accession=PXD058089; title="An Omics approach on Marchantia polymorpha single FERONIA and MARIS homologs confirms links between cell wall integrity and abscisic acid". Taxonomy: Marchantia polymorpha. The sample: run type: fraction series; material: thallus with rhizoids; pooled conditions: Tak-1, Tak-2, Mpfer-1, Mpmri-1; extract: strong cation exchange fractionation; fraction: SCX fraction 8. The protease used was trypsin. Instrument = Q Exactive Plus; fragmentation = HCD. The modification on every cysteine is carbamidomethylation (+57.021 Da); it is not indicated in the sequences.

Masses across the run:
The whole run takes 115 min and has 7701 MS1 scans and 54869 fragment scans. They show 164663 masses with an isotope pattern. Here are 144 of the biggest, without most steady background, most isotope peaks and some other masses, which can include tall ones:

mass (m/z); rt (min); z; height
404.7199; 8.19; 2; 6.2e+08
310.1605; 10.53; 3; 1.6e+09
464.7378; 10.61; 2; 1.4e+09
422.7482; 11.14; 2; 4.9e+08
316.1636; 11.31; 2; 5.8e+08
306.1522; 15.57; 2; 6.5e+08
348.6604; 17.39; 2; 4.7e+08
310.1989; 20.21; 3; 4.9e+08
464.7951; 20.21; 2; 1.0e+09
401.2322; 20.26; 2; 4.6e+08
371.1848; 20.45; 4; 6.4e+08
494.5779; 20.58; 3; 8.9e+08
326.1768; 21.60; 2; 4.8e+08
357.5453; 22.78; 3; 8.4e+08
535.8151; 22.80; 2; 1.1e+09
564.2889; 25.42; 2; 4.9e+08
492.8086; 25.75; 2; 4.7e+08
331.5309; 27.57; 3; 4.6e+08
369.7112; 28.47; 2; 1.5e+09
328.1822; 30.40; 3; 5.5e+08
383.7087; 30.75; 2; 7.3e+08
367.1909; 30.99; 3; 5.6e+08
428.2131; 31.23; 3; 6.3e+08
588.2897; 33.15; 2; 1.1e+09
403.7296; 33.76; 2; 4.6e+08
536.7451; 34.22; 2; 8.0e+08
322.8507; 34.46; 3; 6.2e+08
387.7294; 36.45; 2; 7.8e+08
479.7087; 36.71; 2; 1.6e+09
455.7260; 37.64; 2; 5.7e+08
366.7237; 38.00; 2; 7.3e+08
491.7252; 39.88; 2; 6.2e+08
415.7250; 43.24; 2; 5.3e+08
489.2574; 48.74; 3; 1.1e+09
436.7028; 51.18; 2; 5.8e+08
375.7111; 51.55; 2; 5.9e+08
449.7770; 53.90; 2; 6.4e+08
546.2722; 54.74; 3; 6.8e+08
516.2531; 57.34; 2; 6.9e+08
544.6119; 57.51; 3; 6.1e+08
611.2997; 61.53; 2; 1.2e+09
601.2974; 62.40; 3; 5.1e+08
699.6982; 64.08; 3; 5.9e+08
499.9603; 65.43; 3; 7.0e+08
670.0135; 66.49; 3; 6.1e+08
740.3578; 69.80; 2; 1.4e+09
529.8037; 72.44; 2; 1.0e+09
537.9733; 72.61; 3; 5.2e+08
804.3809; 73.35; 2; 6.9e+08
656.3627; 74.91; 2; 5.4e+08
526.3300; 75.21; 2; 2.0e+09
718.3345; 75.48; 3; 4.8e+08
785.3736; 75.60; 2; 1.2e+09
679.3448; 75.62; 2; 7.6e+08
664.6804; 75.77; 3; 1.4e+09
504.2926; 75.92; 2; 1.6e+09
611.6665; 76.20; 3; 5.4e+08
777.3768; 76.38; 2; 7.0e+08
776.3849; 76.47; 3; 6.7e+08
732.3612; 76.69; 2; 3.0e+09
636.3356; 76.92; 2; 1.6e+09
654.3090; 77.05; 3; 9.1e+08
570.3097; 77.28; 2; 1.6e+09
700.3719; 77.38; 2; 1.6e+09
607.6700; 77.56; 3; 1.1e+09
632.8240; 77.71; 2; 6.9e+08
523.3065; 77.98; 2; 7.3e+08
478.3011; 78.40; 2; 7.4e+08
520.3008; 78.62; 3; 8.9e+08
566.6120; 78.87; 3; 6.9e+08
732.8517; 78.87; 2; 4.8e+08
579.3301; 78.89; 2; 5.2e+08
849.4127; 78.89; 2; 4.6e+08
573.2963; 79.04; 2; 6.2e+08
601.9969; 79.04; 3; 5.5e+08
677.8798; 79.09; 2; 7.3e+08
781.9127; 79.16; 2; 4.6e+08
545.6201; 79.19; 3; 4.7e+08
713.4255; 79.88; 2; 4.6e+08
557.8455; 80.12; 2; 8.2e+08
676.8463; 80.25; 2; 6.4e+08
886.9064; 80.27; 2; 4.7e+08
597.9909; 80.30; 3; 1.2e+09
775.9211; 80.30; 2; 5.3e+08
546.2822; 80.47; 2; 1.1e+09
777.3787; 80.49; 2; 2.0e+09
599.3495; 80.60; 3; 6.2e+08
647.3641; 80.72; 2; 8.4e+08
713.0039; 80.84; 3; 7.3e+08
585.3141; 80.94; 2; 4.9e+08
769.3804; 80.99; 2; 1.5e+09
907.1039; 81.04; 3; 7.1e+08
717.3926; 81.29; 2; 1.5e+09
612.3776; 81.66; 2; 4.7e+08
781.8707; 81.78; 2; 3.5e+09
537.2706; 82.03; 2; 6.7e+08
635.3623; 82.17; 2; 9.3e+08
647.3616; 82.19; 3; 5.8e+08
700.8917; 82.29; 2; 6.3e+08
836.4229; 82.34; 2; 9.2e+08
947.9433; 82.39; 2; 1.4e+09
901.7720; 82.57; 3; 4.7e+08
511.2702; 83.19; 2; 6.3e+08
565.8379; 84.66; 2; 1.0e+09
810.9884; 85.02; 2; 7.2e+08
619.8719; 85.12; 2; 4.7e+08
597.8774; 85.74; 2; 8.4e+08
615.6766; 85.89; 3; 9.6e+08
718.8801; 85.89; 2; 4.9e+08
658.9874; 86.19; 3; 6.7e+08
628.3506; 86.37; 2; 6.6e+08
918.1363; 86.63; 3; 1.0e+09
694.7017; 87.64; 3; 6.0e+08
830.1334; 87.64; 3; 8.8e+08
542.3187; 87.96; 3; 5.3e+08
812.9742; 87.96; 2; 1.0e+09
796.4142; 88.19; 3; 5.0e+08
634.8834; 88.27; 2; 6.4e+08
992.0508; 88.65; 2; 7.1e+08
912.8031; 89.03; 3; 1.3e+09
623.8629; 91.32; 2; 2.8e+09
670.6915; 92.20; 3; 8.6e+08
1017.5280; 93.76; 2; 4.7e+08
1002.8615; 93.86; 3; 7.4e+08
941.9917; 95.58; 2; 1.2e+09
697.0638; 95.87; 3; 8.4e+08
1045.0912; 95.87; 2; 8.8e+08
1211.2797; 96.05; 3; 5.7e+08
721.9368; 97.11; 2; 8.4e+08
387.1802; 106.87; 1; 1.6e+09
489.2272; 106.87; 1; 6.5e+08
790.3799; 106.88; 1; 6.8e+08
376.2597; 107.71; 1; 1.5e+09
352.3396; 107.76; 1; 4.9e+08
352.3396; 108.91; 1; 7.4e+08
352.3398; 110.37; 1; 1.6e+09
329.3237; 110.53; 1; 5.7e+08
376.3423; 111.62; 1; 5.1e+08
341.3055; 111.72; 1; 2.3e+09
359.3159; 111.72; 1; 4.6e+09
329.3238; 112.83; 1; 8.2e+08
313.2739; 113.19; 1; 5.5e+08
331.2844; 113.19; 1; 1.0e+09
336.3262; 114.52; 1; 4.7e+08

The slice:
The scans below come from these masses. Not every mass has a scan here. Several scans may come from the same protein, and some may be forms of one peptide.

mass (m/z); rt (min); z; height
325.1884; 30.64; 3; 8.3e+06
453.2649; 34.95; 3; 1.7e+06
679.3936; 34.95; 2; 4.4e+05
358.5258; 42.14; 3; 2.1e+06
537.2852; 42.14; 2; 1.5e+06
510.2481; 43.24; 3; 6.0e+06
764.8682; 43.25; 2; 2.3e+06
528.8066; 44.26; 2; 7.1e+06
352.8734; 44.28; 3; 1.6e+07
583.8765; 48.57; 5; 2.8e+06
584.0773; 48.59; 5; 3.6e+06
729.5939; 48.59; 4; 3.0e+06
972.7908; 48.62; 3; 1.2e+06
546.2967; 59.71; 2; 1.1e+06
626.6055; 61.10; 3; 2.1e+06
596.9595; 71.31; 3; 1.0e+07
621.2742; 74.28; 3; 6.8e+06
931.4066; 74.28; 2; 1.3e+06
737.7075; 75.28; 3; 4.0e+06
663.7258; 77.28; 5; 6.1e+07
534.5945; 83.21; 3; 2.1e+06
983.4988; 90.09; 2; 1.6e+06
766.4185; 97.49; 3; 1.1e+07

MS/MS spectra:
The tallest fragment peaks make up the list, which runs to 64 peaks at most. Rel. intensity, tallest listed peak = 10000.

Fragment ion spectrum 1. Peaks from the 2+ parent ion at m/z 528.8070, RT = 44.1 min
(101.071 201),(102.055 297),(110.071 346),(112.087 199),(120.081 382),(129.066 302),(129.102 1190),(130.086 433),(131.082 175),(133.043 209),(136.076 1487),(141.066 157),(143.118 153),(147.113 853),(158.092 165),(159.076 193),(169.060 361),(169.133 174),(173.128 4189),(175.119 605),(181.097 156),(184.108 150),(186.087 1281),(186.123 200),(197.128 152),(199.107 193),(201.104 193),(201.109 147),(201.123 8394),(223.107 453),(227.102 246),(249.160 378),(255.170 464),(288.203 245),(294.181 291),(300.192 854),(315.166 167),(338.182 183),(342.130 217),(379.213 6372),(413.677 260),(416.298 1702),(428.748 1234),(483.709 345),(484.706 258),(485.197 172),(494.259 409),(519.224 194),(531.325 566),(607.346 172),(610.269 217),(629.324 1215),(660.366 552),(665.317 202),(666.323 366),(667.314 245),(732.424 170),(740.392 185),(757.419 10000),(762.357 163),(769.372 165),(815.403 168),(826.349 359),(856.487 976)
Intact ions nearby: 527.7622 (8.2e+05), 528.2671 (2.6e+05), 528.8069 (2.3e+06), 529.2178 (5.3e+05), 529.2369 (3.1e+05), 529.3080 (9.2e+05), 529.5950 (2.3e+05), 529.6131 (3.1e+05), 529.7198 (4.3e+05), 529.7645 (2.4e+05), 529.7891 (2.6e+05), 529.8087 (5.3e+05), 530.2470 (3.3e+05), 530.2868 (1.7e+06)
Putative peptide: SLVPEDLRK, 0.99
Protein: Sec-independent protein translocase protein TATB, chloroplastic (AXG93_3472s1130, A0A176WMV6)
Interpreted peaks: imm E 102.055, imm R-17 112.087, y1-18 129.102, y1-17 130.086, y1 147.113, int. VP-28 169.133, a2 173.128, int. VP 197.128, int. PE-28 199.107, b2 201.123, int. PE 227.102, b3 300.192, int. PED 342.130, y6^2 379.213, y3 416.298, y7^2 428.748, y4 531.325, y5 660.366, y6-17 740.392, y6 757.419, y7 856.487

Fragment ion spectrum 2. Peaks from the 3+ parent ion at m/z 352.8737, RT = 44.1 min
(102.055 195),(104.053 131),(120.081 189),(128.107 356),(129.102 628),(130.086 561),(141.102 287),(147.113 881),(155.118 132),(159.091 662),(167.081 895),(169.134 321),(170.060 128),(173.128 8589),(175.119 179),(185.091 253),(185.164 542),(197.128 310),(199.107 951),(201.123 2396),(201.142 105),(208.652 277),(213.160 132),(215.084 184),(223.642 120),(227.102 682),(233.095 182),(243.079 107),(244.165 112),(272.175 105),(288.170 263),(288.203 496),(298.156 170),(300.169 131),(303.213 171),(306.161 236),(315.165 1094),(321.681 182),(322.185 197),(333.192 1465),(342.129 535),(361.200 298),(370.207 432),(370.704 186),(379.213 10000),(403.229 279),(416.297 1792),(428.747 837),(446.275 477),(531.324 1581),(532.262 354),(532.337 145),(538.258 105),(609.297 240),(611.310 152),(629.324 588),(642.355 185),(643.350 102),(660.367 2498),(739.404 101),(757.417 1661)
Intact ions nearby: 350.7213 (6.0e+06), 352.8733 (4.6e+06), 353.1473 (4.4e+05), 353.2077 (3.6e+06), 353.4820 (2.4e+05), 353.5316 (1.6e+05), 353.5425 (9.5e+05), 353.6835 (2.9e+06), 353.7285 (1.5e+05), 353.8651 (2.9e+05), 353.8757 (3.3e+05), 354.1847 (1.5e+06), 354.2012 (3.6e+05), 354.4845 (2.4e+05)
Same neutral mass as scan 1, in a different charge state and at about the same time. The peaks in common include that scan's b2, y1, y3, y4, y5, y6, y6^2 and y7^2.
Putative peptide: SLVPEDLRK, 0.99
Protein: Sec-independent protein translocase protein TATB, chloroplastic (AXG93_3472s1130, A0A176WMV6)
Interpreted peaks: imm E 102.055, y1-18 129.102, y1-17 130.086, y1 147.113, int. VP-28 169.134, a2 173.128, int. LV-28 185.164, int. VP 197.128, int. PE-28 199.107, b2 201.123, y3^2 208.652, int. LV 213.160, int. PE 227.102, y2 303.213, y5-18^2 321.681, int. PED 342.129, y6-18^2 370.207, y6-17^2 370.704, y6^2 379.213, y3 416.297, y7^2 428.747, y4 531.324, int. PEDLR 611.310, y5-18 642.355, y5 660.367, y6-18 739.404, y6 757.417

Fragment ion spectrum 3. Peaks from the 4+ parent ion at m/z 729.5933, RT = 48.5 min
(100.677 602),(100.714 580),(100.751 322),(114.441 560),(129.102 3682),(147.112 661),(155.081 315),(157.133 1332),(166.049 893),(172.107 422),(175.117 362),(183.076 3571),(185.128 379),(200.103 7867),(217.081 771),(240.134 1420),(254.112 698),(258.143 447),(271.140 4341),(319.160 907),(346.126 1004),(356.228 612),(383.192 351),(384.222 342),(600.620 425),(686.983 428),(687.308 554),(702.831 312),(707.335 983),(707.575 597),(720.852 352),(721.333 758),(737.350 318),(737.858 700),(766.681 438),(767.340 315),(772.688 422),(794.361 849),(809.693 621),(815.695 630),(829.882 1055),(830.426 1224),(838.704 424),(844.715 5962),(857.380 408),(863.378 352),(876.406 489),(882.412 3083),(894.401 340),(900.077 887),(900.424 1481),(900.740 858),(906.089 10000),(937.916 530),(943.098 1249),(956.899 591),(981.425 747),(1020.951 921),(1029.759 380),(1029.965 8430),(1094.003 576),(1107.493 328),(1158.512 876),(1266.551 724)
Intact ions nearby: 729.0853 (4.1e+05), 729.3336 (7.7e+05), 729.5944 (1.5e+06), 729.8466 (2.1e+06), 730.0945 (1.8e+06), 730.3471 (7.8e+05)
Putative peptide: AQAISEEKPSSEAGVDREYEEYKGDK, 0.99
Protein: Light-regulated protein (AXG93_2960s1340, A0A176W967)
Interpreted peaks: y1-18 129.102, y1 147.112, int. AI-28 157.133, a2 172.107, b2-17 183.076, int. AI 185.128, b2 200.103, int. SE 217.081, int. EK-18 240.134, b3-17 254.112, int. EK 258.143, b3 271.140, y3 319.160, a4 356.228, b4 384.222, y18^3 686.983, y6-18 721.333, y20^3 772.688, y13^2 794.361, y21^3 815.695, y14^2 829.882, y22^3 844.715, y23^3 882.412, y15^2 894.401, y24^3 906.089, y16^2 937.916, y17^2 981.425, y18-18^2 1020.951, y18^2 1029.965, y19^2 1094.003, y20^2 1158.512, y22^2 1266.551

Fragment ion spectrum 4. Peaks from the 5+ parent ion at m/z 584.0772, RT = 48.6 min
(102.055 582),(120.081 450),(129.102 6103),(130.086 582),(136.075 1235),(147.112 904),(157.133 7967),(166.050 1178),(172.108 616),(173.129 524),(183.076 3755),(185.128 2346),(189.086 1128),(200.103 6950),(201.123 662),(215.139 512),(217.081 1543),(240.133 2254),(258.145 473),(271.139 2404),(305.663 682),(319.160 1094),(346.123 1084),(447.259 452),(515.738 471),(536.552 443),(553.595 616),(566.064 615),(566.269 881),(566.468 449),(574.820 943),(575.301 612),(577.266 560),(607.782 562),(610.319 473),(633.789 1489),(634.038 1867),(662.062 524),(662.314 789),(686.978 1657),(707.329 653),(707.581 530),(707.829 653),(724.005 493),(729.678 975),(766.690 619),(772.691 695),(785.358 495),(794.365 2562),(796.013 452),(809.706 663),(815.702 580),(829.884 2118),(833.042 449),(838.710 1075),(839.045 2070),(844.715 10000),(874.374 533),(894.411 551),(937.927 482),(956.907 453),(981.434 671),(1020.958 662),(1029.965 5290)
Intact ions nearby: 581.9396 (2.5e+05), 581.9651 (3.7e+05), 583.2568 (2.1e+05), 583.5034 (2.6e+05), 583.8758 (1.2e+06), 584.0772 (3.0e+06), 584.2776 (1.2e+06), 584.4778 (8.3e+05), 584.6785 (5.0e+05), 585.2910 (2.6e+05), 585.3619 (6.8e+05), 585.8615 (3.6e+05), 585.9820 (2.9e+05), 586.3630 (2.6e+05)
Putative peptide: AQAISEEKPSSEAGVDREYEEYKGDK as its M+1 isotope, 0.99
Protein: Light-regulated protein (AXG93_2960s1340, A0A176W967)
Interpreted peaks: imm E 102.055, y1-18 129.102, y1-17 130.086, imm Y 136.075, y1 147.112, int. AI-28 157.133, a2 172.108, int. IS-28 173.129, b2-17 183.076, int. AI 185.128, int. SE-28 189.086, b2 200.103, int. IS 201.123, int. SE 217.081, int. EK-18 240.133, int. EK 258.145, b3 271.139, y5^2 305.663, y3 319.160, int. SEE 346.123, y4 447.259, y14^3 553.595, y5 610.319, y18^3 686.978, y19^3 729.678, y20^3 772.691, y13-18^2 785.358, y13^2 794.365, y21^3 815.702, y14^2 829.884, y22^3 844.715, y15^2 894.411, y16^2 937.927, y17^2 981.434, y18-18^2 1020.958, y18^2 1029.965

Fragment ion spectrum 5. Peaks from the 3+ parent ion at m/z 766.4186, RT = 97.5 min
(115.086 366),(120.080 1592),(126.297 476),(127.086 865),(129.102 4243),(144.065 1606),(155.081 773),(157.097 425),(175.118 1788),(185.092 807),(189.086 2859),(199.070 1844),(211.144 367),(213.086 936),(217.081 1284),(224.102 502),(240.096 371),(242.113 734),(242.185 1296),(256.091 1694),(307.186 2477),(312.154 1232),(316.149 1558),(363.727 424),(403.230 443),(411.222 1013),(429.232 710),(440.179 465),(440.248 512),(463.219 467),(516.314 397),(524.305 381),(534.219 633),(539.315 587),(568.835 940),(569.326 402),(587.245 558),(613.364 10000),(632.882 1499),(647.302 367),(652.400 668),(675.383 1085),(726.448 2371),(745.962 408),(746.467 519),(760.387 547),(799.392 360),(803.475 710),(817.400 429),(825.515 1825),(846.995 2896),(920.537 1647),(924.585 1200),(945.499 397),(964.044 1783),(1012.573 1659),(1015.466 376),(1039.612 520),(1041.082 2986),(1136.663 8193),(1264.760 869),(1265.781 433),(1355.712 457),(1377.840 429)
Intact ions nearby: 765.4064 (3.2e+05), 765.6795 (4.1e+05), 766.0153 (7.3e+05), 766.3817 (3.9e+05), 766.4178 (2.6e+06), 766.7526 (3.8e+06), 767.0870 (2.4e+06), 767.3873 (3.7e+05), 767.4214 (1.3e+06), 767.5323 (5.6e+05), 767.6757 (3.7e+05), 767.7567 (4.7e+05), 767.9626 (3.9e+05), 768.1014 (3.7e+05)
Putative peptide: DTGPSFSDILKPDVVIPLLDR, 0.99
Protein: Uncharacterized protein (Mp_4g11400, A0AAF6B8S9)
Interpreted peaks: imm F 120.080, int. GP-28 127.086, int. GP 155.081, int. PS-28 157.097, y1 175.118, int. PS 185.092, a2 189.086, b2-18 199.070, int. IP 211.144, int. PD 213.086, b2 217.081, int. GPS-18 224.102, int. GPS 242.113, int. LK 242.185, b3-18 256.091, y5^2 307.186, int. PDV 312.154, int. SDI 316.149, y6^2 363.727, y3 403.230, int. PDVV 411.222, int. SDIL 429.232, b5-18 440.179, int. KPDV 440.248, int. FSDI 463.219, y4 516.314, int. PDVVI 524.305, int. PSFSD 534.219, y10^2 568.835, b6-18 587.245, y5 613.364, y11^2 632.882, int. PSFSDI 647.302, y18^3 675.383, y6 726.448, y13^2 745.962, y13^2 iso1 746.467, y14^2 803.475, y7 825.515, y15^2 846.995, y16^2 920.537, y8 924.585, y17^2 964.044, y18^2 1012.573, b10-18 1015.466, y9 1039.612, y19^2 1041.082, y10 1136.663, y11 1264.760, y12 1377.840

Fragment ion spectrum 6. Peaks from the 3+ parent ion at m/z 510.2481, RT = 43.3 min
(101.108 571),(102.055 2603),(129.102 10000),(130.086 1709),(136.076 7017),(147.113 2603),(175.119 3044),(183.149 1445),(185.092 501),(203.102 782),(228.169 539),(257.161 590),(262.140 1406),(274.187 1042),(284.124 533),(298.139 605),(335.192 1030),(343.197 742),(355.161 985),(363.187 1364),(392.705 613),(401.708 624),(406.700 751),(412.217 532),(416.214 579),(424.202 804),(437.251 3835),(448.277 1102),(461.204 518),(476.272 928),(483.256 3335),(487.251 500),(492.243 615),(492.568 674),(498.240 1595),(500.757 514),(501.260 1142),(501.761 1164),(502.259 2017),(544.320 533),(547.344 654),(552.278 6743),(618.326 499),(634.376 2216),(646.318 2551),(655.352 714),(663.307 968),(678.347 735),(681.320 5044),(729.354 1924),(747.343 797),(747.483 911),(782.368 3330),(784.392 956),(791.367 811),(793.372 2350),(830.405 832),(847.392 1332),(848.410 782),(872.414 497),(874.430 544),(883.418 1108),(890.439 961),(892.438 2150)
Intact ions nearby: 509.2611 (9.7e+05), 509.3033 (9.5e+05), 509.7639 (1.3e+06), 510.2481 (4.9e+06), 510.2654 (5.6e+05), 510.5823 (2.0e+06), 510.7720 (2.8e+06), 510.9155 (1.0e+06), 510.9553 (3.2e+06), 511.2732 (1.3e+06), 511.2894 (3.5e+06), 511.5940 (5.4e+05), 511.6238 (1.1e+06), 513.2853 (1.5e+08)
Putative peptide: KGPEAYTTEDYVR, 0.99
Protein: Sec-independent protein translocase protein TATB, chloroplastic (AXG93_3472s1130, A0A176WMV6)
Interpreted peaks: a1 101.108, imm E 102.055, imm Y 136.076, y1 175.119, int. TT-18 185.092, int. TT 203.102, y2-17 257.161, y2 274.187, int. GPE 284.124, int. PEA 298.139, int. GPEA 355.161, b4 412.217, y3 437.251, int. PEAY 461.204, b5 483.256, y4 552.278, a6 618.326, b6 646.318, y5-18 663.307, y5 681.320, b7-18 729.354, y6 782.368, b8-18 830.405, b8 848.410, y7 883.418
Looks chimeric with: KVQGNQELSVISTK (3+), giving y1 147.113, b2 228.169, y3 335.192, y4 448.277, y5 547.344, y6 634.376, b6 655.352, b7 784.392

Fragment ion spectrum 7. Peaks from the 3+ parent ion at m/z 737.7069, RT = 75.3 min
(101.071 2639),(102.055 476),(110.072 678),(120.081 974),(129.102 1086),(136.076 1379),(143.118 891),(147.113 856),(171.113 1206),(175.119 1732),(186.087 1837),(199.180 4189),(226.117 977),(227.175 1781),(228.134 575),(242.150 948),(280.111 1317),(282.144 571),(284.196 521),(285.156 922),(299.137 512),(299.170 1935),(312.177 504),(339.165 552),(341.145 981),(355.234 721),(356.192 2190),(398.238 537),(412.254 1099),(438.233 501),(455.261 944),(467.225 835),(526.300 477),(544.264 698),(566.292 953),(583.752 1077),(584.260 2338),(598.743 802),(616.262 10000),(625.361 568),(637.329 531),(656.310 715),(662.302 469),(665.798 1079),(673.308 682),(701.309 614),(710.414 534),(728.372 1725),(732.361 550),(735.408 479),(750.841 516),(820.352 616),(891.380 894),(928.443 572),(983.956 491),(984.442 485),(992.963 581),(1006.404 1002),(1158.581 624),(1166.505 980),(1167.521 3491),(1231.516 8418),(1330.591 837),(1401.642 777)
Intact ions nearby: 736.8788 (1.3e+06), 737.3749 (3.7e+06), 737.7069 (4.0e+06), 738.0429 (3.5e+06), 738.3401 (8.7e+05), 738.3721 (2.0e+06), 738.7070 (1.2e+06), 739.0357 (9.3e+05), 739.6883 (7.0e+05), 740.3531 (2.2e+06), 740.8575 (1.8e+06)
Putative peptide: ILQGLGQVAVPQDAM[Oxidation]ETMHR as its M+1 isotope, 0.99
Protein: Uncharacterized protein (Mp_4g11400, A0AAF6B8S9)
Interpreted peaks: imm Q 101.071, imm E 102.055, imm H 110.072, int. GL-28 143.118, int. GL 171.113, y1 175.119, int. QG 186.087, a2 199.180, int. PQ 226.117, b2 227.175, int. QV 228.134, int. LQ 242.150, int. GQV 285.156, int. LQG 299.170, y2 312.177, int. PQD 341.145, b3 355.234, int. QGLG 356.192, int. LGQV 398.238, b4 412.254, y4 544.264, y10-64^2 584.260, y10^2 616.262, y11^2 665.798, y5 673.308, y12^2 701.309, b7 710.414, y13^2 750.841, y6 820.352, y7 891.380, y17^2 928.443, y18-17^2 983.956, y8 1006.404, y10-64 1167.521, y10 1231.516, y11 1330.591

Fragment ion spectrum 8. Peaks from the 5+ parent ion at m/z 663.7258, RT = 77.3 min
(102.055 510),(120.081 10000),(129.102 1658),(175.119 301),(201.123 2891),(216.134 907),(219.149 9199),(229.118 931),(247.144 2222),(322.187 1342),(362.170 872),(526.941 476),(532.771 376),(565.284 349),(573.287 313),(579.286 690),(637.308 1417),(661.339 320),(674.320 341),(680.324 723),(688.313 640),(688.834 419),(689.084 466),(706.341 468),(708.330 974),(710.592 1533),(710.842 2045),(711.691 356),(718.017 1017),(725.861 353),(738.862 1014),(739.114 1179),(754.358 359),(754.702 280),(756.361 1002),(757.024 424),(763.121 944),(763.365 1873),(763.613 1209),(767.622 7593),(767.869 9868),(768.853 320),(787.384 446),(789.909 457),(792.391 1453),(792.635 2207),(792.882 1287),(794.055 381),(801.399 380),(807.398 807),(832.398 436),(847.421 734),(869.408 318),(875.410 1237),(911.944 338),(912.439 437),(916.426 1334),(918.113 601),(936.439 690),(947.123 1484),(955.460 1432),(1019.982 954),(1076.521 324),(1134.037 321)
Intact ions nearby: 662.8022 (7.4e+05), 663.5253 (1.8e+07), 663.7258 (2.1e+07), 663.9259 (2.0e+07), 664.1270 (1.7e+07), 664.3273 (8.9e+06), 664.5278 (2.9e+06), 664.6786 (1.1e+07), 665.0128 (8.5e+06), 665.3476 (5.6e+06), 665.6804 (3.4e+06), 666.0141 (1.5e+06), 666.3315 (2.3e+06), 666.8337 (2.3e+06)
Putative peptide: no confident match

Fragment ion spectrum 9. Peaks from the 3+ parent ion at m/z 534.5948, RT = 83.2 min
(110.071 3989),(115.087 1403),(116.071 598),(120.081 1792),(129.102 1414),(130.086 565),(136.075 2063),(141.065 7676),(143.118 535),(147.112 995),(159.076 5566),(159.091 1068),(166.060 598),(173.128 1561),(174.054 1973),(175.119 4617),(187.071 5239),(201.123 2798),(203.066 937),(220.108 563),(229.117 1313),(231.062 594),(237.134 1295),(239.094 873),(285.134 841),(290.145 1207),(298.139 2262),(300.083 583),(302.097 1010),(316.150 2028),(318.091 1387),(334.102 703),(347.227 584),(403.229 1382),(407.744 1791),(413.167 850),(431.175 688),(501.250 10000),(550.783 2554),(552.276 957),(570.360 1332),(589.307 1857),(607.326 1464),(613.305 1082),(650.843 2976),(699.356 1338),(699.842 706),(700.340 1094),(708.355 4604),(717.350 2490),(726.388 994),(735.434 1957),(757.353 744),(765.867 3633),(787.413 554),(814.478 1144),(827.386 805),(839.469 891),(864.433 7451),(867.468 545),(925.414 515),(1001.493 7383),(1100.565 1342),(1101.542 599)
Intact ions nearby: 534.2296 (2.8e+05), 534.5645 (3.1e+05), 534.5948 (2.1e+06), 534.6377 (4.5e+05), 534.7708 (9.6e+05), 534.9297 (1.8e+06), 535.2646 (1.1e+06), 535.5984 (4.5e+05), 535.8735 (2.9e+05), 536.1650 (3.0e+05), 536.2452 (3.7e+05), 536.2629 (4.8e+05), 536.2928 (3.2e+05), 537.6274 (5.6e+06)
Putative peptide: ADDSLVHFQWLDR, 0.99
Protein: Uncharacterized protein (Mp_4g11400, A0AAF6B8S9)
Interpreted peaks: imm H 110.071, imm F 120.081, a2 159.076, imm W 159.091, int. SL-28 173.128, y1 175.119, b2 187.071, int. SL 201.123, int. DS 203.066, int. LD 229.117, int. DD 231.062, int. VH 237.134, int. HF 285.134, y2 290.145, int. DSL-18 298.139, int. DDS-18 300.083, b3 302.097, int. DSL 316.150, int. DDS 318.091, y3 403.229, int. DDSL 431.175, y7^2 501.250, y8^2 550.783, y4 589.307, y9^2 607.326, y10^2 650.843, y5-18 699.356, y11-17^2 699.842, y5-17 700.340, y11^2 708.355, y12-17^2 757.353, y12^2 765.867, y6 864.433, y7 1001.493, y8 1100.565

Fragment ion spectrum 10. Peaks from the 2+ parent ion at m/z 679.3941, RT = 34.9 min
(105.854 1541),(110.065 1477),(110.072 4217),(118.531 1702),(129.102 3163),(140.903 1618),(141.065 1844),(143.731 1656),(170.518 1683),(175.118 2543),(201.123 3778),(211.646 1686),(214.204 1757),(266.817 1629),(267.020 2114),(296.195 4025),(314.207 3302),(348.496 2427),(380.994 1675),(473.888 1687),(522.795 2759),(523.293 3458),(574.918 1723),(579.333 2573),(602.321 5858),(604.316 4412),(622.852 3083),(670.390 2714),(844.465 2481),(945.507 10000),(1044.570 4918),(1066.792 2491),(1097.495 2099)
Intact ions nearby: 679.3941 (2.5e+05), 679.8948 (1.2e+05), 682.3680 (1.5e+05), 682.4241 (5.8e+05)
Putative peptide: LSIVTNKPQTTR, 0.99
Protein: Era-type G domain-containing protein (AXG93_1040s1460, A0A176VGG6)
Interpreted peaks: y1 175.118, b2 201.123, b3-18 296.195, b3 314.207, y9^2 522.795, y9^2 iso1 523.293, y10^2 579.333, y5 602.321, y11^2 622.852, precursor-18^2 670.390, y7 844.465, y8 945.507, y9 1044.570

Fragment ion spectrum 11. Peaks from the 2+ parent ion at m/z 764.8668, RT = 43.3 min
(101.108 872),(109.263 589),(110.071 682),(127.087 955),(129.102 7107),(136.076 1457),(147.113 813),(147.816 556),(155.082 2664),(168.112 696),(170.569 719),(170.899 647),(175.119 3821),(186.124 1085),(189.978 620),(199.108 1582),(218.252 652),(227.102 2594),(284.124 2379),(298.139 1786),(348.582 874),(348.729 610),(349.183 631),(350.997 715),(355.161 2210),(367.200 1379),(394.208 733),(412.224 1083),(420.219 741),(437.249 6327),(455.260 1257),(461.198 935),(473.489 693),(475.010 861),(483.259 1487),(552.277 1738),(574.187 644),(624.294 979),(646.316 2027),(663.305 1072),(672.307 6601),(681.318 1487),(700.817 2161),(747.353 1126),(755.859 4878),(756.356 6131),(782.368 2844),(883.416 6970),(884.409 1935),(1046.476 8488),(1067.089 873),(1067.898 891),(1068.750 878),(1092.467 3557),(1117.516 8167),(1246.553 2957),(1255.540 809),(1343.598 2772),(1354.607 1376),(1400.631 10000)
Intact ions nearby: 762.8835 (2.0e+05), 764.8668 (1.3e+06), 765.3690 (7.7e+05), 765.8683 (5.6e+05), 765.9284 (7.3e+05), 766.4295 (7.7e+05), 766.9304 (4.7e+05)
The same neutral mass as scan 6, in a different charge state and at about the same time. Shared peaks include that scan's b5, b6, y1, y3, y4, y5, y6 and y7.
Putative peptide: KGPEAYTTEDYVR, 0.99
Protein: Sec-independent protein translocase protein TATB, chloroplastic (AXG93_3472s1130, A0A176WMV6)
Interpreted peaks: a1 101.108, int. GP-28 127.087, imm Y 136.076, int. GP 155.082, b2-18 168.112, y1 175.119, b2 186.124, int. PE-28 199.108, int. PE 227.102, int. GPE 284.124, int. PEA 298.139, int. GPEA 355.161, b4-18 394.208, b4 412.224, y3-17 420.219, y3 437.249, a5 455.260, b5 483.259, y4 552.277, b6 646.316, y5-18 663.305, y11^2 672.307, y5 681.318, y12^2 700.817, b7 747.353, precursor-18^2 755.859, precursor-17^2 756.356, y6 782.368, y7 883.416, y8 1046.476, b10 1092.467, y9 1117.516, y10 1246.553, b11 1255.540, y11 1343.598, b12 1354.607, y12 1400.631

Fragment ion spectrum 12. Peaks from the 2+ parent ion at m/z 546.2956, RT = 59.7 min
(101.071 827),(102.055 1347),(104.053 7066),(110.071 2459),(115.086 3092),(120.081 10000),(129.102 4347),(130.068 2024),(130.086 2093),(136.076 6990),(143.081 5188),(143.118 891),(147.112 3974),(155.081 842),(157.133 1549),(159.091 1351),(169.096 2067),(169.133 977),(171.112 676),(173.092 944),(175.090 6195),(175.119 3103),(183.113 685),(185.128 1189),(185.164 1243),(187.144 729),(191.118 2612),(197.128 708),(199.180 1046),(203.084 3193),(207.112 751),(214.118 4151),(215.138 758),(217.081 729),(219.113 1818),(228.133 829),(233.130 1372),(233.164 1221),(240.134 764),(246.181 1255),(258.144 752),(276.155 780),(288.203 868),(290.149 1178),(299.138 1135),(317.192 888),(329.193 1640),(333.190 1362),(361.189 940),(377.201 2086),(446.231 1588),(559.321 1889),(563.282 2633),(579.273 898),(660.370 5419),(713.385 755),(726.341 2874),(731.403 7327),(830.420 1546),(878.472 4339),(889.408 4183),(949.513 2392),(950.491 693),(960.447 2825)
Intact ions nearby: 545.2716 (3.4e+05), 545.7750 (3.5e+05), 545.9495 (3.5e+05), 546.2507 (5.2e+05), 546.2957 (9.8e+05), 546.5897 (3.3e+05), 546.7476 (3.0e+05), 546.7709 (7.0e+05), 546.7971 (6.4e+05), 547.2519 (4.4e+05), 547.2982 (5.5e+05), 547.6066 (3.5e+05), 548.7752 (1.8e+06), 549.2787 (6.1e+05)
Putative peptide: AAAFATLEAAR, 0.99
Protein: Uncharacterized protein (AXG93_4773s1570, A0A176WKM7)
Interpreted peaks: imm E 102.055, a2 115.086, imm F 120.081, b2 143.081, y1 175.119, b3 214.118, int. AAF 290.149, y3 317.192, a4 333.190, b4 361.189, y4 446.231, y5 559.321, y6 660.370, y7-18 713.385, y7 731.403, y8 878.472, y9 949.513
Looks chimeric with: MAYYWTEK (2+), giving y1 147.112, b2 203.084, y2 276.155, y3 377.201, y4 563.282, y5 726.341, y6 889.408, y7 960.447

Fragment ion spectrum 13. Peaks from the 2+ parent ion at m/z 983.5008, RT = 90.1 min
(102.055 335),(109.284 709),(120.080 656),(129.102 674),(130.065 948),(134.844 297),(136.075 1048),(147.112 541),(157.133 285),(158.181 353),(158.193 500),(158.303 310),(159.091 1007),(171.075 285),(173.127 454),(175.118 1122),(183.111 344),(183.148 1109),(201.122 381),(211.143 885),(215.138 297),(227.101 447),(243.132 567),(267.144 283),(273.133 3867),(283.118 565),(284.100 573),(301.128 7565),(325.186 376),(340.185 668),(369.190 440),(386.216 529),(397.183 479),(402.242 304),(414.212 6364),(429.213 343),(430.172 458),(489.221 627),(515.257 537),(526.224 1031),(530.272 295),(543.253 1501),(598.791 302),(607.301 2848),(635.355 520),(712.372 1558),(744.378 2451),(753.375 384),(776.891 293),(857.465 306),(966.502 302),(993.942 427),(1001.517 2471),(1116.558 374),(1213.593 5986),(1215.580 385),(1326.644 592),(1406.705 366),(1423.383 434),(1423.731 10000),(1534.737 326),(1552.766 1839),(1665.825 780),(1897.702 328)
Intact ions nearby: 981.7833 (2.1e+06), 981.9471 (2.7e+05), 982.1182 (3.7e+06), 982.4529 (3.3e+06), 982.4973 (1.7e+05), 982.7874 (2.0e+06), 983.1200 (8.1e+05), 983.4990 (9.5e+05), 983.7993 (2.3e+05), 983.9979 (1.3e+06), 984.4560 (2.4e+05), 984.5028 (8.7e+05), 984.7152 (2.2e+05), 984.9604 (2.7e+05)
Putative peptide: NWLEPLPDGSLPNMNIR, 0.99
Protein: TFIIS N-terminal domain-containing protein (AXG93_1976s1110, A0A176VEA1)
Interpreted peaks: imm E 102.055, imm W 159.091, int. SL-28 173.127, y1 175.118, int. SL-18 183.111, int. PL-28 183.148, int. SL 201.122, int. PL 211.143, int. LE-28 215.138, int. EP 227.101, int. LE 243.132, a2 273.133, b2-18 283.118, b2-17 284.100, b2 301.128, int. LPN 325.186, int. LEP 340.185, a3 386.216, b3-17 397.183, y3 402.242, b3 414.212, int. WLE 429.213, a4 515.257, b4-17 526.224, b4 543.253, y11-17^2 598.791, y11^2 607.301, y13^2 712.372, y6 744.378, y14^2 776.891, y7 857.465, y9 1001.517, y11 1213.593, y13-17 1406.705, y13 1423.731, y14 1552.766

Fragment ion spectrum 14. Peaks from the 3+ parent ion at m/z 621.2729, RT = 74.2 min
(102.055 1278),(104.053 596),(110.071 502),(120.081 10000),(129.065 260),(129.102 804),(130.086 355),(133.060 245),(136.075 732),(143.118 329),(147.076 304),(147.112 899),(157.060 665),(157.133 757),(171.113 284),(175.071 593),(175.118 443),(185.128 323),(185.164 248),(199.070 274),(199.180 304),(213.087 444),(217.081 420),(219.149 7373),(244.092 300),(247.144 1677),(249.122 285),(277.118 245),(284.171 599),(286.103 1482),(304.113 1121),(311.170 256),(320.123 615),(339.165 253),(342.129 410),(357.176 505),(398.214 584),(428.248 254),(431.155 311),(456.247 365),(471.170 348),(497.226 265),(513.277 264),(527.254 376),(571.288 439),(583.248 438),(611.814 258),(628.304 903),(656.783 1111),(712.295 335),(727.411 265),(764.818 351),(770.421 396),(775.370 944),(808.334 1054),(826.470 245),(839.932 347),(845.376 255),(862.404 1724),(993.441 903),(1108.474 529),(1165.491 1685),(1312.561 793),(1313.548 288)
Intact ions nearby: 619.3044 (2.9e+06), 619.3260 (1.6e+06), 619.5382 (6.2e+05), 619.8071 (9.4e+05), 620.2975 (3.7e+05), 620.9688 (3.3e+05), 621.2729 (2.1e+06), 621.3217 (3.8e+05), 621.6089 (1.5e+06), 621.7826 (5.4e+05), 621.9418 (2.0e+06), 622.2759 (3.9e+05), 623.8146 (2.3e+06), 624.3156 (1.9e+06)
Putative peptide: FVSSEFGDMSFTENHK, 0.99
Protein: Era-type G domain-containing protein (AXG93_1040s1460, A0A176VGG6)
Interpreted peaks: imm E 102.055, imm M 104.053, imm H 110.071, imm F 120.081, y1-18 129.102, y1-17 130.086, int. SS-28 147.076, y1 147.112, int. SS-18 157.060, int. SS 175.071, int. SE-18 199.070, int. SE 217.081, a2 219.149, int. EN 244.092, b2 247.144, int. FT 249.122, int. EF 277.118, y2 284.171, int. SSE-18 286.103, int. SSE 304.113, int. FGD 320.123, y3 398.214, y8^2 497.226, y4 527.254, y10^2 583.248, y5 628.304, y11^2 656.783, y12-18^2 712.295, y13^2 764.818, y6 775.370, y14^2 808.334, y7-17 845.376, y7 862.404, y8 993.441, y9 1108.474, y10 1165.491, y11 1312.561

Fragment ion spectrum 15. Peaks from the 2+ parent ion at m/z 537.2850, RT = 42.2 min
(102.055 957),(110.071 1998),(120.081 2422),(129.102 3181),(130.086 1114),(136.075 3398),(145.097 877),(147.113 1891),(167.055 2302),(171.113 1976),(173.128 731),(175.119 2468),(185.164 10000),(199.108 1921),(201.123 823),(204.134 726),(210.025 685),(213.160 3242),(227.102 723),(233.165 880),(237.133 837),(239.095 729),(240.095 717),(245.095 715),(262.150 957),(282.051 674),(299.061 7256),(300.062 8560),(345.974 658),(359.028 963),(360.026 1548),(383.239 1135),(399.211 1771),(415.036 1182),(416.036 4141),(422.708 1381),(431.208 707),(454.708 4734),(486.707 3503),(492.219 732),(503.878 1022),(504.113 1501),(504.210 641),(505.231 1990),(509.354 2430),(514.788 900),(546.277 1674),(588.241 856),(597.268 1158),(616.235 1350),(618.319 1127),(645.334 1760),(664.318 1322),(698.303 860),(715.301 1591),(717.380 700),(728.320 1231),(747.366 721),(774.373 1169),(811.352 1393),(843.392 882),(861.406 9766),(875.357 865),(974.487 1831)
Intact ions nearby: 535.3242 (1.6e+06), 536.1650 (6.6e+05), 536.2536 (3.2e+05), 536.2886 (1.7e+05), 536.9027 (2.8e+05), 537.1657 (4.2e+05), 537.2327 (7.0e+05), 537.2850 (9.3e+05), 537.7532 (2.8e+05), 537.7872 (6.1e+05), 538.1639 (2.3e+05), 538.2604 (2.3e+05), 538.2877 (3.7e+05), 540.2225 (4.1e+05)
Putative peptide: VLSEFDHVK, 0.95
Protein: Uncharacterized protein (AXG93_4773s1570, A0A176WKM7)
Interpreted peaks: imm E 102.055, imm H 110.071, imm F 120.081, y1-18 129.102, y1-17 130.086, y1 147.113, a2 185.164, b2 213.160, y3 383.239, y7^2 431.208, y5 645.334, y6 774.373, y7-18 843.392, y7 861.406, y8 974.487

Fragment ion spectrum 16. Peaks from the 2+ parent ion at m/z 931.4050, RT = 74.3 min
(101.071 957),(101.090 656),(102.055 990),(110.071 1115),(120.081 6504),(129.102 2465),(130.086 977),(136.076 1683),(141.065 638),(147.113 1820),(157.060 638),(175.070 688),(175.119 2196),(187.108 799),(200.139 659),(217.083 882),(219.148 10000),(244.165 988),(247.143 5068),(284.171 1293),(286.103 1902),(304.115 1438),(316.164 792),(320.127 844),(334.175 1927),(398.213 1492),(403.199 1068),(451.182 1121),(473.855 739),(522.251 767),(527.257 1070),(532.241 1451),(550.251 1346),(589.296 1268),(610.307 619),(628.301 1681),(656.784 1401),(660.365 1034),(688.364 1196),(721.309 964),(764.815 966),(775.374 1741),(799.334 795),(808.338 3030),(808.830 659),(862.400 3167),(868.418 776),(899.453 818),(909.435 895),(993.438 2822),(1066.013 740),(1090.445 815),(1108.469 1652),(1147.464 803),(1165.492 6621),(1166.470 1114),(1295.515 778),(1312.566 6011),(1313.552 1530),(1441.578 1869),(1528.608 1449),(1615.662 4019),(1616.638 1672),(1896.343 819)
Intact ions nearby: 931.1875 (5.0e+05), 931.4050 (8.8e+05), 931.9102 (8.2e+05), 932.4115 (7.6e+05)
Same neutral mass as scan 14, in a different charge state and at about the same time. The peaks in common include that scan's y7, y8, y9, y10, y11, y11^2, y13^2 and y14^2.
Putative peptide: FVSSEFGDMSFTENHK, 0.99
Protein: Era-type G domain-containing protein (AXG93_1040s1460, A0A176VGG6)
Interpreted peaks: imm E 102.055, imm H 110.071, imm F 120.081, y1-18 129.102, y1-17 130.086, y1 147.113, int. SS-18 157.060, int. SS 175.070, int. VS 187.108, int. SE 217.083, a2 219.148, b2 247.143, y2 284.171, int. SSE-18 286.103, int. SSE 304.115, b3-18 316.164, b3 334.175, y3 398.213, b4-18 403.199, int. SSEF 451.182, a5 522.251, y4 527.257, b5-18 532.241, b5 550.251, y5 628.301, y11^2 656.784, y12^2 721.309, y13^2 764.815, y6 775.374, y14-18^2 799.334, y14^2 808.338, y7 862.400, y8 993.438, y9-18 1090.445, y9 1108.469, y10-18 1147.464, y10 1165.492, y11-17 1295.515, y11 1312.566, y12 1441.578, y13 1528.608, y14 1615.662

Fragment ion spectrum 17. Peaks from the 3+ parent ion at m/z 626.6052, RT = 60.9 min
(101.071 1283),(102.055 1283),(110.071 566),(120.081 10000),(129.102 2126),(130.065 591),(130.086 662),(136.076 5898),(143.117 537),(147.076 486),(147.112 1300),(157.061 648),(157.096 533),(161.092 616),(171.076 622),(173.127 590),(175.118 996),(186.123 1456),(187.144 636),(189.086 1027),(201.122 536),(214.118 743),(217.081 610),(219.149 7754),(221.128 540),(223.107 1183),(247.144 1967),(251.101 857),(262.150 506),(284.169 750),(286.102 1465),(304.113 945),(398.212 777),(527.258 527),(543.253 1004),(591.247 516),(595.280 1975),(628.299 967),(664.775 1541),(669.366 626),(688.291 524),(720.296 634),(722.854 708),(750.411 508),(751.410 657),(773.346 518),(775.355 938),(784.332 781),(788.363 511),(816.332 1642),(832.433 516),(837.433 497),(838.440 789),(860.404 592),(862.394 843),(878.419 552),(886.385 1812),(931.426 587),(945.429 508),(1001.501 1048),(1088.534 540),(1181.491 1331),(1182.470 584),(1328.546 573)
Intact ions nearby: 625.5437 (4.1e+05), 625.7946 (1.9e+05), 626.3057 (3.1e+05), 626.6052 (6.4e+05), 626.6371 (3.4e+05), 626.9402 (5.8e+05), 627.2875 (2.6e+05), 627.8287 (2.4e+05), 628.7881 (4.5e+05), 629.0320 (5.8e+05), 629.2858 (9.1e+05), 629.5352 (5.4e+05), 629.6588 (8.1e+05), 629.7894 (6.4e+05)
Relative to scan 14, this peptide measures about 16.00 Da heavier. The peaks in common include that scan's b2, y1, y2, y3, y4, y5, y6 and y7. Moved by the same mass, divided by the ion's charge: that scan's y10 to 1181.491, y10^2 to 591.247, y11 to 1328.546, y11^2 to 664.775, y14^2 to 816.332.
Putative peptide: FVSSEFGDM[Oxidation]SFTENHK, 0.99
Protein: Era-type G domain-containing protein (AXG93_1040s1460, A0A176VGG6)
Interpreted peaks: imm E 102.055, imm H 110.071, imm F 120.081, y1-18 129.102, y1-17 130.086, y1 147.112, int. SE-28 189.086, int. SE 217.081, a2 219.149, b2 247.144, y2 284.169, int. SSE-18 286.102, int. SSE 304.113, y3 398.212, y4 527.258, y10^2 591.247, y5 628.299, y11^2 664.775, y12-18^2 720.296, y6 775.355, y14-64^2 784.332, y14^2 816.332, y7 862.394, y10 1181.491, y11 1328.546

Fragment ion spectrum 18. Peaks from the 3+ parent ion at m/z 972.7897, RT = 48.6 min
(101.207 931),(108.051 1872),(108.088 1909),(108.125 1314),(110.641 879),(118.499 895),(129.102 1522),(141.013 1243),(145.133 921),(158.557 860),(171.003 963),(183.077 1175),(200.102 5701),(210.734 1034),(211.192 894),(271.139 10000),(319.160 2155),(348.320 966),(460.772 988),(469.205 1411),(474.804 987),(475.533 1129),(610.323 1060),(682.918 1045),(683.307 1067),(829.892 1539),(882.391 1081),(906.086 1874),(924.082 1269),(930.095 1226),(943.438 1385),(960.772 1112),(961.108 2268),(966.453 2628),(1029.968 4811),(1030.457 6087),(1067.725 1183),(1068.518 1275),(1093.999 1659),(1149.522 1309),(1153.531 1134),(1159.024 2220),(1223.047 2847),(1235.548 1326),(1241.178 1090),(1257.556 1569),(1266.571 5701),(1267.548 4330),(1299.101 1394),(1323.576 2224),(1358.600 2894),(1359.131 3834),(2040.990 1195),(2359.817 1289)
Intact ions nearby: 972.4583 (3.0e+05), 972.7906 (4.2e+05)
Putative peptide: AQAISEEKPSSEAGVDREYEEYKGDK as its M+1 isotope, 0.90
Protein: Light-regulated protein (AXG93_2960s1340, A0A176W967)
Interpreted peaks: y1-18 129.102, b2-17 183.077, b2 200.102, b3 271.139, y3 319.160, y5 610.323, y14^2 829.892, y24^3 906.086, precursor-18^3 966.453, y18^2 1029.968, y19^2 1093.999, y20-18^2 1149.522, b21^2 1153.531, y21^2 1223.047, y22-18^2 1257.556, y22^2 1266.571, b23^2 1299.101

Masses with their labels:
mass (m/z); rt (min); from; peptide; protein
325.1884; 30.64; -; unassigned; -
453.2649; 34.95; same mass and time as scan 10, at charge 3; LSIVTNKPQTTR; Era-type G domain-containing protein (A0A176VGG6)
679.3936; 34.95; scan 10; LSIVTNKPQTTR; Era-type G domain-containing protein (A0A176VGG6)
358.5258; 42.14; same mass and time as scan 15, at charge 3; VLSEFDHVK; Uncharacterized protein (A0A176WKM7)
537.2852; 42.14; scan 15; VLSEFDHVK; Uncharacterized protein (A0A176WKM7)
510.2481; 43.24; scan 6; KGPEAYTTEDYVR; Sec-independent protein translocase protein TATB, chloroplastic (A0A176WMV6)
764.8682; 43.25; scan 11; KGPEAYTTEDYVR; Sec-independent protein translocase protein TATB, chloroplastic (A0A176WMV6)
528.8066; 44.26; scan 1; SLVPEDLRK; Sec-independent protein translocase protein TATB, chloroplastic (A0A176WMV6)
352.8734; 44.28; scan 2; SLVPEDLRK; Sec-independent protein translocase protein TATB, chloroplastic (A0A176WMV6)
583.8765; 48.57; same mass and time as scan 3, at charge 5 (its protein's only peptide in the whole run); AQAISEEKPSSEAGVDREYEEYKGDK; Light-regulated protein (A0A176W967) (rests on one peptide)
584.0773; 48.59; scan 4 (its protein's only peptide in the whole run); AQAISEEKPSSEAGVDREYEEYKGDK as its M+1 isotope; Light-regulated protein (A0A176W967) (rests on one peptide)
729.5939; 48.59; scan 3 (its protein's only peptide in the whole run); AQAISEEKPSSEAGVDREYEEYKGDK; Light-regulated protein (A0A176W967) (rests on one peptide)
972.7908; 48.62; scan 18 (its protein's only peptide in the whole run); AQAISEEKPSSEAGVDREYEEYKGDK as its M+1 isotope; Light-regulated protein (A0A176W967) (rests on one peptide)
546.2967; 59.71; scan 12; AAAFATLEAAR; Uncharacterized protein (A0A176WKM7)
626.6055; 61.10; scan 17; FVSSEFGDM[Oxidation]SFTENHK; Era-type G domain-containing protein (A0A176VGG6)
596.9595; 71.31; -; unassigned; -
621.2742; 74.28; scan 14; FVSSEFGDMSFTENHK; Era-type G domain-containing protein (A0A176VGG6)
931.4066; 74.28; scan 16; FVSSEFGDMSFTENHK; Era-type G domain-containing protein (A0A176VGG6)
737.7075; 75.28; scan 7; ILQGLGQVAVPQDAM[Oxidation]ETMHR as its M+1 isotope; Uncharacterized protein (A0AAF6B8S9)
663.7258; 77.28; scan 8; unassigned; -
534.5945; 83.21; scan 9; ADDSLVHFQWLDR; Uncharacterized protein (A0AAF6B8S9)
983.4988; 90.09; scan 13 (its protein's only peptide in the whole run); NWLEPLPDGSLPNMNIR; TFIIS N-terminal domain-containing protein (A0A176VEA1) (rests on one peptide)
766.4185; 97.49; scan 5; DTGPSFSDILKPDVVIPLLDR; Uncharacterized protein (A0AAF6B8S9)

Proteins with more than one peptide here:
- Scans 1, 2, 6 and 11: 2 peptides of Sec-independent protein translocase protein TATB, chloroplastic (AXG93_3472s1130, A0A176WMV6). These scans cover residues 216-228 and 236-244 of its 284 residues.
- Scans 5, 7 and 9: 3 peptides of Uncharacterized protein (Mp_4g11400, A0AAF6B8S9). These scans cover residues 53-65 and 190-230 of its 342 residues.
- Scans 10, 14, 16 and 17: 2 peptides of Era-type G domain-containing protein (AXG93_1040s1460, A0A176VGG6). These scans cover residues 131-146 and 172-183 of its 460 residues.
- Scans 12 and 15: 2 peptides of Uncharacterized protein (AXG93_4773s1570, A0A176WKM7). These scans cover residues 168-176 and 233-243 of its 591 residues.